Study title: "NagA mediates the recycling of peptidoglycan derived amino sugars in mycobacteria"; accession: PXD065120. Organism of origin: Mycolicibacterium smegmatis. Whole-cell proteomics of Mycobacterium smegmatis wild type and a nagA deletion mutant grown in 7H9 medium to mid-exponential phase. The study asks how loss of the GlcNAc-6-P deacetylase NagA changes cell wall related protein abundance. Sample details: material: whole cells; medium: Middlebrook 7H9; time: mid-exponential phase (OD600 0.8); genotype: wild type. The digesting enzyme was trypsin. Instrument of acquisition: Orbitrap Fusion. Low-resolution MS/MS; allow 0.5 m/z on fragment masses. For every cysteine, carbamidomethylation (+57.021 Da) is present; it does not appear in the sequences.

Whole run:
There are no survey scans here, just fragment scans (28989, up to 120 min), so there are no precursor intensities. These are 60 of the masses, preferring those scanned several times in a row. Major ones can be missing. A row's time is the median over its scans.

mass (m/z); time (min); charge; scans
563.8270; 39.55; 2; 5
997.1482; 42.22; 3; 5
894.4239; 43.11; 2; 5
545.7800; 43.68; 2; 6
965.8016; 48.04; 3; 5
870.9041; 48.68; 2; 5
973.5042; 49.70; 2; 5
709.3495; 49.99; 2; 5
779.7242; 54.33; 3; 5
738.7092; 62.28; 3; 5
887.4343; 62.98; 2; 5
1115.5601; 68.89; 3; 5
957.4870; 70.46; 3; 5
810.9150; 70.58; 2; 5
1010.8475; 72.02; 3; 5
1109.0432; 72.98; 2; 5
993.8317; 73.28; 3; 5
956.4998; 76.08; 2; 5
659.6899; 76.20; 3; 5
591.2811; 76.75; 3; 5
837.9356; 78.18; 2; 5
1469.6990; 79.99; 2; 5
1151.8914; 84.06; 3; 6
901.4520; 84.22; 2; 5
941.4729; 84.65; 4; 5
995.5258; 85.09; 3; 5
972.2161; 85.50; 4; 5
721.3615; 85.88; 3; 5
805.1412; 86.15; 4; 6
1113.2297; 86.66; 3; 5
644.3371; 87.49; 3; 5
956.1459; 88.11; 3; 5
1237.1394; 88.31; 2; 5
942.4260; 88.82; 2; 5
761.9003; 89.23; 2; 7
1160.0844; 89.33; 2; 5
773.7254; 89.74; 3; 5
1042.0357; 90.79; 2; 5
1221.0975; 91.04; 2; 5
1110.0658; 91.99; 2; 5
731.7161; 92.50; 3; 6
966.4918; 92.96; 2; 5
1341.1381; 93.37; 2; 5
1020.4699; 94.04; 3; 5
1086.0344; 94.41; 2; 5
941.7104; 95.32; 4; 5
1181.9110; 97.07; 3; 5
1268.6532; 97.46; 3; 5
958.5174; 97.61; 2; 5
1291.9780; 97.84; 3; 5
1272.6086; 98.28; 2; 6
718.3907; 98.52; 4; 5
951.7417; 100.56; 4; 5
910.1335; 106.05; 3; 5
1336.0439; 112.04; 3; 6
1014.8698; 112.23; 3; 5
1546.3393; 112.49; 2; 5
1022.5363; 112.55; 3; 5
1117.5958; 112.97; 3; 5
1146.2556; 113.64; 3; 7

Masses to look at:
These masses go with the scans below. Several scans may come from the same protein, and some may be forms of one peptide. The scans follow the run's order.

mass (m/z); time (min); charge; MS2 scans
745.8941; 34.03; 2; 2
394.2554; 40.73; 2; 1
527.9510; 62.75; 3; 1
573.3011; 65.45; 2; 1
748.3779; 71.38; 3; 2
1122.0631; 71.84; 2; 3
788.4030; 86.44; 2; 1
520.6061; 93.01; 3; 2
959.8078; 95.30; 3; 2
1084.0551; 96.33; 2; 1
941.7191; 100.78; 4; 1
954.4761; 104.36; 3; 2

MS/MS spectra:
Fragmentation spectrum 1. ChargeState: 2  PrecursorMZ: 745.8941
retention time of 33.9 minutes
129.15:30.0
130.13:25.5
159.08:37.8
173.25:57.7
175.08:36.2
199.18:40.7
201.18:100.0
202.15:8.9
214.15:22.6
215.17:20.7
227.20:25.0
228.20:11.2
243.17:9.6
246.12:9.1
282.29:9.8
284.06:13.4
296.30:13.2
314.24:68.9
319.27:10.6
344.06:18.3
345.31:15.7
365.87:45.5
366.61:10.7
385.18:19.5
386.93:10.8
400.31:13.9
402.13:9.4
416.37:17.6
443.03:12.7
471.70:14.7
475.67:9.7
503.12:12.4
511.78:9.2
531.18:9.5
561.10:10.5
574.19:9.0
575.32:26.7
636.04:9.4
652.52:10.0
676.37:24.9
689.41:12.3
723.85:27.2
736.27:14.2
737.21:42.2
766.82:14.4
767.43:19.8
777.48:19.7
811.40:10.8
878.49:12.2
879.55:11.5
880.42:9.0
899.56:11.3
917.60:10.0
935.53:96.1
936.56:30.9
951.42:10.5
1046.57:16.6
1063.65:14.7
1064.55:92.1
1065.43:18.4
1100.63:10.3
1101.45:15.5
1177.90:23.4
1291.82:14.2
Top hit: TVLIEGTTTGGQASR
Estimated confidence: secure, 99%
Protein: Response regulator receiver modulated FAD-dependent pyridine nucleotide-disulfide oxidoreductase (MSMEI_1480, I7FGH9)
Matched peaks:
* 173.25 = a2
* 175.08 = y1
* 201.18 = b2
* 296.30 = b3-H2O
* 314.24 = b3
* 575.32 = y6
* 676.37 = y7
* 737.21 = precursor-H2O++
* 777.48 = y8
* 878.49 = y9
* 935.53 = y10
* 936.56 = y10 isotope
* 1046.57 = y11-H2O
* 1064.55 = y11
* 1065.43 = y11 isotope

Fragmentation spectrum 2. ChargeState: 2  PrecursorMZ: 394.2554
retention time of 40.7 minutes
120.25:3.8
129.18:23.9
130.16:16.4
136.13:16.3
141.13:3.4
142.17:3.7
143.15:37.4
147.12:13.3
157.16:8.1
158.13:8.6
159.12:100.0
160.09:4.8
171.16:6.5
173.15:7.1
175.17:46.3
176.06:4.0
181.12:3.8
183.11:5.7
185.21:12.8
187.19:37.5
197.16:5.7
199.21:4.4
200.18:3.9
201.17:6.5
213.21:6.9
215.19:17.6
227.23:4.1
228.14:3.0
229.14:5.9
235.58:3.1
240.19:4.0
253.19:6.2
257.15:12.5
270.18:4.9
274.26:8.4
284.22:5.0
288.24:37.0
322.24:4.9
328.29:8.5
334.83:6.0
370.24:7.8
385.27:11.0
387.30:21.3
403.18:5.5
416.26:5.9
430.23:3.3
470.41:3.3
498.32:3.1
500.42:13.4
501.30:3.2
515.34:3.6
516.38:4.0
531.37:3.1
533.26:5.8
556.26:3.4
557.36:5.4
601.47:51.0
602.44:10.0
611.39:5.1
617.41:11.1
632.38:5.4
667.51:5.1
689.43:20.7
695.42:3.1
Top hit: SVTLLVR
Estimated confidence: secure, 99%
Protein: Response regulator receiver modulated FAD-dependent pyridine nucleotide-disulfide oxidoreductase (MSMEI_1480, I7FGH9)
Matched peaks:
* 157.16 = y1-H2O
* 158.13 = y1-NH3
* 159.12 = a2
* 175.17 = y1
* 187.19 = b2
* 257.15 = y2-NH3
* 270.18 = b3-H2O
* 274.26 = y2
* 288.24 = b3
* 385.27 = precursor-H2O++
* 387.30 = y3
* 500.42 = y4
* 501.30 = y4 isotope
* 601.47 = y5
* 602.44 = y5 isotope

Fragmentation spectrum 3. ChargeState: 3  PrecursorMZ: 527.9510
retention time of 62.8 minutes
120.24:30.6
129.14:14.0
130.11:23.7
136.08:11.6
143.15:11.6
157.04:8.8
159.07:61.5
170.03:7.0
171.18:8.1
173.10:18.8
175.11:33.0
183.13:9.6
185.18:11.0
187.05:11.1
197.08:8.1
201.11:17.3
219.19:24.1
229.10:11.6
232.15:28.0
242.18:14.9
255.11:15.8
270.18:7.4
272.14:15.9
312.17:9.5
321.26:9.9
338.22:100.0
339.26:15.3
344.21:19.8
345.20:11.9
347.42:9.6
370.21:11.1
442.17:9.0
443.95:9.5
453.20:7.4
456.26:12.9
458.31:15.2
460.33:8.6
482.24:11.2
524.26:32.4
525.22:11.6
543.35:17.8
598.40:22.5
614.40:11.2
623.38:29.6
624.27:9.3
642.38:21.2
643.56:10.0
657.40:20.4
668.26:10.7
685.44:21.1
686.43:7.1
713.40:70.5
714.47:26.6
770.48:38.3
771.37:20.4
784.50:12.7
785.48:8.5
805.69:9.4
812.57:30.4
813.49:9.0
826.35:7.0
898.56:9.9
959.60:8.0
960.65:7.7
Top hit: LRGDTVAVFVADYR
Estimated confidence: secure, 99%
Protein: Response regulator receiver modulated FAD-dependent pyridine nucleotide-disulfide oxidoreductase (MSMEI_1480, I7FGH9)
Matched peaks:
* 120.24 = F immonium
* 136.08 = Y immonium
* 170.03 = y2++
* 175.11 = y1
* 242.18 = a2
* 270.18 = b2
* 272.14 = b5++
* 312.17 = y5++
* 338.22 = y2
* 453.20 = y3
* 524.26 = y4
* 525.22 = y4 isotope
* 543.35 = b5
* 623.38 = y5
* 624.27 = y5 isotope
* 642.38 = b6
* 643.56 = b6 isotope
* 713.40 = b7
* 714.47 = b7 isotope
* 770.48 = y6
* 771.37 = y6 isotope
* 812.57 = b8
* 813.49 = b8 isotope
* 959.60 = b9

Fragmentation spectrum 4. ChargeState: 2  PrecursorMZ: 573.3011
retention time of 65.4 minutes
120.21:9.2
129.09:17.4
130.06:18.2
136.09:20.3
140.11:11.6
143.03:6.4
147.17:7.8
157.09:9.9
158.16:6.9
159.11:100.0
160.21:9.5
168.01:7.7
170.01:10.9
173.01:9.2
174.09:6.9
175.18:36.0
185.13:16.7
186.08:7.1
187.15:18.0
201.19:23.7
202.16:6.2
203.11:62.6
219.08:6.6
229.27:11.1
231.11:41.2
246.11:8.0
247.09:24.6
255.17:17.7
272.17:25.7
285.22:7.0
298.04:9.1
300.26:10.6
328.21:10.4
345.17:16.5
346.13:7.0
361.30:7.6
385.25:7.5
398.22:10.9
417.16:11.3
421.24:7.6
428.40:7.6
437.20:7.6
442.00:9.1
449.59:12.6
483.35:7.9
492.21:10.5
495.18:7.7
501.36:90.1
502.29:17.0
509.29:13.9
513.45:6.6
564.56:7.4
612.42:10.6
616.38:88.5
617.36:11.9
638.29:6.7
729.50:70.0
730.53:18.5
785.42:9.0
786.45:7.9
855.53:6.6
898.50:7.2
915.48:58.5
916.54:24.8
Top hit: TEWLDGVVAR
Estimated confidence: secure, 99%
Protein: Response regulator receiver modulated FAD-dependent pyridine nucleotide-disulfide oxidoreductase (MSMEI_1480, I7FGH9)
Matched peaks:
* 157.09 = y1-H2O
* 159.11 = W immonium
* 175.18 = y1
* 203.11 = a2
* 231.11 = b2
* 246.11 = y2
* 328.21 = y3-NH3
* 345.17 = y3
* 417.16 = b3
* 483.35 = y5-H2O
* 501.36 = y5
* 564.56 = precursor-H2O++
* 616.38 = y6
* 617.36 = y6 isotope
* 729.50 = y7
* 730.53 = y7 isotope
* 898.50 = y8-NH3
* 915.48 = y8
* 916.54 = y8 isotope

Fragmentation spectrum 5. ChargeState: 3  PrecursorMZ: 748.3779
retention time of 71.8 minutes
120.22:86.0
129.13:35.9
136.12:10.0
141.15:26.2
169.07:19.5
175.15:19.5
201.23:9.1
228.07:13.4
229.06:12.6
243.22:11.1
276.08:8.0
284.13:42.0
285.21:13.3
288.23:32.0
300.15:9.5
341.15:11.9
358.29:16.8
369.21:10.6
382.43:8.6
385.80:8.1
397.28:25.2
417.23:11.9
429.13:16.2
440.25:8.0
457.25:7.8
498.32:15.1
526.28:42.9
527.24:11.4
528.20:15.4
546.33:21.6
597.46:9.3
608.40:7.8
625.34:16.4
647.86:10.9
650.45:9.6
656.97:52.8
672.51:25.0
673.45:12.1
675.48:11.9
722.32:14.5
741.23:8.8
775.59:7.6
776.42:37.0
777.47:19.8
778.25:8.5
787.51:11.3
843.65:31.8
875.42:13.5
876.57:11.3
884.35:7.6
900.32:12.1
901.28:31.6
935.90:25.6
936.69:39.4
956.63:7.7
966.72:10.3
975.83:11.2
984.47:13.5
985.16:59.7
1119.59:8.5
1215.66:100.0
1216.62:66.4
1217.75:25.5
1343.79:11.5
Top hit: GAFPADLEVKPNEVTEEELR
Estimated confidence: secure, 99%
Protein: Methyltransferase type 11 (MSMEI_6074, I7FMH0)
Matched peaks:
* 120.22 = F immonium
* 129.13 = b2
* 175.15 = y1
* 276.08 = b3
* 288.23 = y2
* 417.23 = y3
* 546.33 = y4
* 608.40 = y10++
* 656.97 = y17+++
* 672.51 = y11++ or b7
* 675.48 = y5
* 722.32 = y12++
* 776.42 = y6
* 777.47 = y6 isotope
* 875.42 = y7
* 935.90 = y16++
* 984.47 = y17++
* 1215.66 = y10
* 1216.62 = y10 isotope
* 1343.79 = y11

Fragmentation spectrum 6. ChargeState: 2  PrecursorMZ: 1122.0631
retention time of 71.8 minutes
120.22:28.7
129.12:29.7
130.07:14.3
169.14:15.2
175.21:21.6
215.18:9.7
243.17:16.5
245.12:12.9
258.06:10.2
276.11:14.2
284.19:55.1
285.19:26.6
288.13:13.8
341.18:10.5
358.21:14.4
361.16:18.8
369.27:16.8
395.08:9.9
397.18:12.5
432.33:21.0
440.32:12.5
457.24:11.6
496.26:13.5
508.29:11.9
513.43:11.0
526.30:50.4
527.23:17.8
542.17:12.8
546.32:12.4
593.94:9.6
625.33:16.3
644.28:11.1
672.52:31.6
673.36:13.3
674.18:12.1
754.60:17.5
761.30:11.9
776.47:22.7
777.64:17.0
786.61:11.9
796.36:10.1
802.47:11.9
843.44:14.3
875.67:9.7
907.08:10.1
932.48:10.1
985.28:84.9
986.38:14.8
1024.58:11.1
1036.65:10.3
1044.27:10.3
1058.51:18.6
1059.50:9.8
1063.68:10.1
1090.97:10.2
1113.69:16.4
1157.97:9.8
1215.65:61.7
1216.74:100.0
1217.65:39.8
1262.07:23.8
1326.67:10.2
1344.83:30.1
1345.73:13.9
Same neutral mass as scan 5, in a different charge state and at about the same time. Recurring here: that scan's b2, b3, y1, y4, y6 and y10.
Top hit: GAFPADLEVKPNEVTEEELR
Estimated confidence: secure, 99%
Protein: Methyltransferase type 11 (MSMEI_6074, I7FMH0)
Matched peaks:
* 120.22 = F immonium
* 129.12 = b2
* 175.21 = y1
* 276.11 = b3
* 546.32 = y4
* 672.52 = y11++ or b7
* 776.47 = y6
* 786.61 = y13++
* 1215.65 = y10

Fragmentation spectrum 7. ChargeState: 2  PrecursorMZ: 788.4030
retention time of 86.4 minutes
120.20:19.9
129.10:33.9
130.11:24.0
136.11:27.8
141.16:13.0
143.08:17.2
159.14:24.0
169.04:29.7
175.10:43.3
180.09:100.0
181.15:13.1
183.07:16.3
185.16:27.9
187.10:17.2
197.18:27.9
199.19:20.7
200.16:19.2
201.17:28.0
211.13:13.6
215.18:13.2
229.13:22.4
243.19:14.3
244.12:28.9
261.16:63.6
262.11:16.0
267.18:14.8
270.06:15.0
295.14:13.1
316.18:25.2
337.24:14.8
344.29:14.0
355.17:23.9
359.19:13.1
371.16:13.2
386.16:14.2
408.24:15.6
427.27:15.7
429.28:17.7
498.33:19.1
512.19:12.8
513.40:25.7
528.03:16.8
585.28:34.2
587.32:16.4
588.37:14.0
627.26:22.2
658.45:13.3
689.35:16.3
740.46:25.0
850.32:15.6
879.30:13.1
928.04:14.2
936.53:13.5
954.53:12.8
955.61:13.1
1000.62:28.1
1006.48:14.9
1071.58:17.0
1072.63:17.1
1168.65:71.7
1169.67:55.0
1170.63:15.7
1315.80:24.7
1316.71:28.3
Top hit: IM(ox)FPAFLLEAHRD
Estimated confidence: secure, 99%
Protein: Methyltransferase type 11 (MSMEI_6074, I7FMH0)
Matched peaks:
* 120.20 = F immonium
* 243.19 = b2-H2O
* 261.16 = b2
* 408.24 = b3
* 427.27 = y3
* 498.33 = y4
* 585.28 = y10++
* 627.26 = y5
* 658.45 = y11++
* 740.46 = y6
* 1000.62 = y8
* 1071.58 = y9
* 1168.65 = y10
* 1169.67 = y10 isotope
* 1315.80 = y11

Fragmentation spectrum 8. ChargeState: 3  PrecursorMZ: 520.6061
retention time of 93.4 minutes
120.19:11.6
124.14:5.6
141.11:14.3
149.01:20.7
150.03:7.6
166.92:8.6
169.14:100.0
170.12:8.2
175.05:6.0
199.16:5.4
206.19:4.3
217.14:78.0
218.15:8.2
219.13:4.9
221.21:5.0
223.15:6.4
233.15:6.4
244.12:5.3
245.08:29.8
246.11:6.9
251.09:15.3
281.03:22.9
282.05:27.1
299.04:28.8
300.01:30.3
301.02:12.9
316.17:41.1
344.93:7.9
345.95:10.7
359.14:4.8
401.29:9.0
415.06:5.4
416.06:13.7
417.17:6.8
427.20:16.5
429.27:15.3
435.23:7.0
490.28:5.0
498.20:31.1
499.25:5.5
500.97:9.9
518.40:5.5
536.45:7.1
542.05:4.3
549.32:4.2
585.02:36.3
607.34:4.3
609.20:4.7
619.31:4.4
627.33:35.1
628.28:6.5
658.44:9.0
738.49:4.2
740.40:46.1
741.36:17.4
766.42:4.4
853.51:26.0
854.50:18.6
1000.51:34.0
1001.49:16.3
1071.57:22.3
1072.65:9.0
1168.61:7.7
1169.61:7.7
Against scan 7, the neutral mass is about 15.99 Da lighter. Shared peaks include scan 7's y4, y5, y6, y8, y9, y10, y10++ and y11++. Moved by the same mass: scan 7's b2 to 245.08.
Top hit: IMFPAFLLEAHRD
Estimated confidence: secure, 99%
Protein: Methyltransferase type 11 (MSMEI_6074, I7FMH0)
Matched peaks:
* 120.19 = F immonium
* 217.14 = a2
* 245.08 = b2
* 427.20 = y3
* 498.20 = y4
* 499.25 = y4 isotope
* 500.97 = y8++
* 536.45 = y9++
* 585.02 = y10++
* 609.20 = y5-H2O
* 627.33 = y5
* 628.28 = y5 isotope
* 658.44 = y11++
* 740.40 = y6
* 741.36 = y6 isotope
* 853.51 = y7
* 1000.51 = y8
* 1001.49 = y8 isotope
* 1071.57 = y9
* 1072.65 = y9 isotope
* 1168.61 = y10

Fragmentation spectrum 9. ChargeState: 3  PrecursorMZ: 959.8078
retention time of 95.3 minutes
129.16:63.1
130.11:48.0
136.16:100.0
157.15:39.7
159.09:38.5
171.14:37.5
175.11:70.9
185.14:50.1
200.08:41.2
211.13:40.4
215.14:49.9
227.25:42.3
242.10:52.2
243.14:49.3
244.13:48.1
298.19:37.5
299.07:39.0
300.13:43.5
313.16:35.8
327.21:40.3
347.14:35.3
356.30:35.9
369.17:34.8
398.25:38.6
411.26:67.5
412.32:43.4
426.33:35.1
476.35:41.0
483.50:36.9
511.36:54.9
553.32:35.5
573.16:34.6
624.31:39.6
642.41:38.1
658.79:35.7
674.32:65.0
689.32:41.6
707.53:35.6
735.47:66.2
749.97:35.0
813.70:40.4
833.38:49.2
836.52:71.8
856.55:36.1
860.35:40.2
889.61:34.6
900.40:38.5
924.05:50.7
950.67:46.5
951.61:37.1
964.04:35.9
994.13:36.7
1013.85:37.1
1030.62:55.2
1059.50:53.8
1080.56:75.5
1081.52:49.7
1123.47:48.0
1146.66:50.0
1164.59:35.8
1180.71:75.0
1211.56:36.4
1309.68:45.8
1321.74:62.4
Top hit: GPSLEASM(ox)SYYLIQQIEDTPNIHVR
Estimated confidence: probable, 90%
Protein: Response regulator receiver modulated FAD-dependent pyridine nucleotide-disulfide oxidoreductase (MSMEI_1480, I7FGH9)
Matched peaks:
* 136.16 = Y immonium
* 157.15 = y1-H2O
* 175.11 = y1
* 242.10 = b3
* 411.26 = y3
* 642.41 = b7
* 658.79 = b12++
* 735.47 = y6
* 836.52 = y7
* 964.04 = b17++
* 1080.56 = y9
* 1081.52 = y9 isotope
* 1321.74 = y11

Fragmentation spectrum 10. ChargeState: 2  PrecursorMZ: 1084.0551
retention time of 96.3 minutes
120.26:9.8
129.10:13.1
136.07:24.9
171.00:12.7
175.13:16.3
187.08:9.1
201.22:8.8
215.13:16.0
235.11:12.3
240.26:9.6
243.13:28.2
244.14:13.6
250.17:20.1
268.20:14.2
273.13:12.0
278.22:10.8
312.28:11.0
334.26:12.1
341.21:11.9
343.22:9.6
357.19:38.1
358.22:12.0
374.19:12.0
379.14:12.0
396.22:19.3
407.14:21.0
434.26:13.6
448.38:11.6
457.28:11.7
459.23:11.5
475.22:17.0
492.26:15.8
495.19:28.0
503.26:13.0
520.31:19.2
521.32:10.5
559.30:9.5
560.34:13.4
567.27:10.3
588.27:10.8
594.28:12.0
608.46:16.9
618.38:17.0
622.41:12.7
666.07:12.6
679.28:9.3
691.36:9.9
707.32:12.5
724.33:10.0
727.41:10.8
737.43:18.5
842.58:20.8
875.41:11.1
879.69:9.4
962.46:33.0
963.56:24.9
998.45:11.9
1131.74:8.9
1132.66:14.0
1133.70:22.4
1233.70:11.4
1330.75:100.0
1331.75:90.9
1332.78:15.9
Top hit: IENYLGFPTGISGAELATSAR
Estimated confidence: secure, 99%
Protein: Response regulator receiver modulated FAD-dependent pyridine nucleotide-disulfide oxidoreductase (MSMEI_1480, I7FGH9)
Matched peaks:
* 136.07 = Y immonium
* 175.13 = y1
* 215.13 = a2
* 243.13 = b2
* 357.19 = b3
* 358.22 = b3 isotope
* 434.26 = y4
* 492.26 = a4
* 503.26 = b4-NH3
* 520.31 = b4
* 618.38 = y6
* 666.07 = y14++
* 875.41 = y9
* 962.46 = y10
* 963.56 = y10 isotope
* 1132.66 = y12
* 1233.70 = y13
* 1330.75 = y14
* 1331.75 = y14 isotope

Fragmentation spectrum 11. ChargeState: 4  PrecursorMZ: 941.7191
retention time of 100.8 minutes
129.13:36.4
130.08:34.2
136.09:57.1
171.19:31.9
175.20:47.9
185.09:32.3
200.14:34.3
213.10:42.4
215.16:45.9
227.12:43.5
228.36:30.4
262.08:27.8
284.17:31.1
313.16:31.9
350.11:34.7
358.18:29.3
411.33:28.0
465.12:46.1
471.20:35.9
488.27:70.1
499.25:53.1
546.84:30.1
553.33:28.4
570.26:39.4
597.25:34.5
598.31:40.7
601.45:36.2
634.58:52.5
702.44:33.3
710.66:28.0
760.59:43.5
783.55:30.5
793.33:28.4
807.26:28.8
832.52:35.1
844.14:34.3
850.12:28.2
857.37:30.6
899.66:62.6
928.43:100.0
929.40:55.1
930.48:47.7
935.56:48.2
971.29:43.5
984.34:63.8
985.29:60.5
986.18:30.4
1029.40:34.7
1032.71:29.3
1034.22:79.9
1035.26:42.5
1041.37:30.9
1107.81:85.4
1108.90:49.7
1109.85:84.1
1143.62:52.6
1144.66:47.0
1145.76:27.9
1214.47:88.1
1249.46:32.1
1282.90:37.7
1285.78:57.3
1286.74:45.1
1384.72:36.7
Top hit: YWVVDDIRPAFIHANAVVFPDAPELPPHGYDDK
Estimated confidence: probable, 90%
Protein: Methyltransferase type 11 (MSMEI_6074, I7FMH0)
Matched peaks:
* 129.13 = y1-H2O
* 136.09 = Y immonium
* 262.08 = y2
* 350.11 = b2
* 597.25 = y5
* 807.26 = b13++
* 928.43 = y8
* 929.40 = y8 isotope
* 984.34 = y18++ or b17++
* 1034.22 = b18++
* 1041.37 = y9 or y19++
* 1107.81 = b19++
* 1249.46 = b22++

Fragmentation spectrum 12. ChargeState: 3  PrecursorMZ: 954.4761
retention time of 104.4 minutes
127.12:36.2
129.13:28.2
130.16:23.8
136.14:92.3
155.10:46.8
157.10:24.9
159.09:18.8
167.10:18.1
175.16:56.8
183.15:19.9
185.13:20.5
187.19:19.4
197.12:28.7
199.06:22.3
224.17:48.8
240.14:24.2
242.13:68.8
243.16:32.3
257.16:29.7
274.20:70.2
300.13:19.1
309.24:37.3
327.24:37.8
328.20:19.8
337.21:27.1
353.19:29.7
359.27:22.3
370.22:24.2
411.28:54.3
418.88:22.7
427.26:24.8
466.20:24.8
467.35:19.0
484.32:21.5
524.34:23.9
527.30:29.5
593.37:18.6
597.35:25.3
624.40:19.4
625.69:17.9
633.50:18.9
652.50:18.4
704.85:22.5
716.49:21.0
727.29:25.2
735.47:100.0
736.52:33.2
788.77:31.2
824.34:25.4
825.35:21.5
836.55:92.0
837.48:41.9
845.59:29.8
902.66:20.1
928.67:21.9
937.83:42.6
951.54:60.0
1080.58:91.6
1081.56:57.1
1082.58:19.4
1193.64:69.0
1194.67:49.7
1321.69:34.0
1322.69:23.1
Against scan 9, this peptide measures about 16.00 Da lighter. The peaks in common include scan 9's b3, y1, y3, y6, y7, y9 and y11.
Top hit: GPSLEASMSYYLIQQIEDTPNIHVR
Estimated confidence: secure, 99%
Protein: Response regulator receiver modulated FAD-dependent pyridine nucleotide-disulfide oxidoreductase (MSMEI_1480, I7FGH9)
Matched peaks:
* 127.12 = a2
* 136.14 = Y immonium
* 155.10 = b2
* 157.10 = y1-H2O
* 175.16 = y1
* 224.17 = b3-H2O
* 242.13 = b3
* 257.16 = y2-NH3
* 274.20 = y2
* 327.24 = a4
* 337.21 = b4-H2O
* 411.28 = y3
* 418.88 = y7++
* 466.20 = b5-H2O
* 484.32 = b5
* 524.34 = y4
* 527.30 = a6
* 597.35 = y10++
* 624.40 = b7-H2O
* 716.49 = y12-H2O++
* 735.47 = y6
* 736.52 = y6 isotope
* 836.55 = y7
* 837.48 = y7 isotope
* 951.54 = y8
* 1080.58 = y9
* 1081.56 = y9 isotope
* 1193.64 = y10
* 1194.67 = y10 isotope
* 1321.69 = y11
* 1322.69 = y11 isotope

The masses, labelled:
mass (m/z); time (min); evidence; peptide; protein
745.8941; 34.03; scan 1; TVLIEGTTTGGQASR; Response regulator receiver modulated FAD-dependent pyridine nucleotide-disulfide oxidoreductase (I7FGH9)
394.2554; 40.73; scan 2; SVTLLVR; Response regulator receiver modulated FAD-dependent pyridine nucleotide-disulfide oxidoreductase (I7FGH9)
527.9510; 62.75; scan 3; LRGDTVAVFVADYR; Response regulator receiver modulated FAD-dependent pyridine nucleotide-disulfide oxidoreductase (I7FGH9)
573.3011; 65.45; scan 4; TEWLDGVVAR; Response regulator receiver modulated FAD-dependent pyridine nucleotide-disulfide oxidoreductase (I7FGH9)
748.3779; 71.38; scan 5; GAFPADLEVKPNEVTEEELR; Methyltransferase type 11 (I7FMH0)
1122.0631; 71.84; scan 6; GAFPADLEVKPNEVTEEELR; Methyltransferase type 11 (I7FMH0)
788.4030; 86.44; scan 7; IM(ox)FPAFLLEAHRD; Methyltransferase type 11 (I7FMH0)
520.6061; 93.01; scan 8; IMFPAFLLEAHRD; Methyltransferase type 11 (I7FMH0)
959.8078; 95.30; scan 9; GPSLEASM(ox)SYYLIQQIEDTPNIHVR; Response regulator receiver modulated FAD-dependent pyridine nucleotide-disulfide oxidoreductase (I7FGH9)
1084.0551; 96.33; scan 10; IENYLGFPTGISGAELATSAR; Response regulator receiver modulated FAD-dependent pyridine nucleotide-disulfide oxidoreductase (I7FGH9)
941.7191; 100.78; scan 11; YWVVDDIRPAFIHANAVVFPDAPELPPHGYDDK; Methyltransferase type 11 (I7FMH0)
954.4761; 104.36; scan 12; GPSLEASMSYYLIQQIEDTPNIHVR; Response regulator receiver modulated FAD-dependent pyridine nucleotide-disulfide oxidoreductase (I7FGH9)

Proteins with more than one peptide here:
- Scans 1, 2, 3, 4, 9, 10 and 12: 6 peptides of Response regulator receiver modulated FAD-dependent pyridine nucleotide-disulfide oxidoreductase (MSMEI_1480, I7FGH9). These scans cover residues 58-71, 259-273, 277-297, 408-439 and 485-494 of its 563 residues.
- Scans 5, 6, 7, 8 and 11: 3 peptides of Methyltransferase type 11 (MSMEI_6074, I7FMH0). These scans cover residues 166-185, 191-223 and 226-238 of its 238 residues.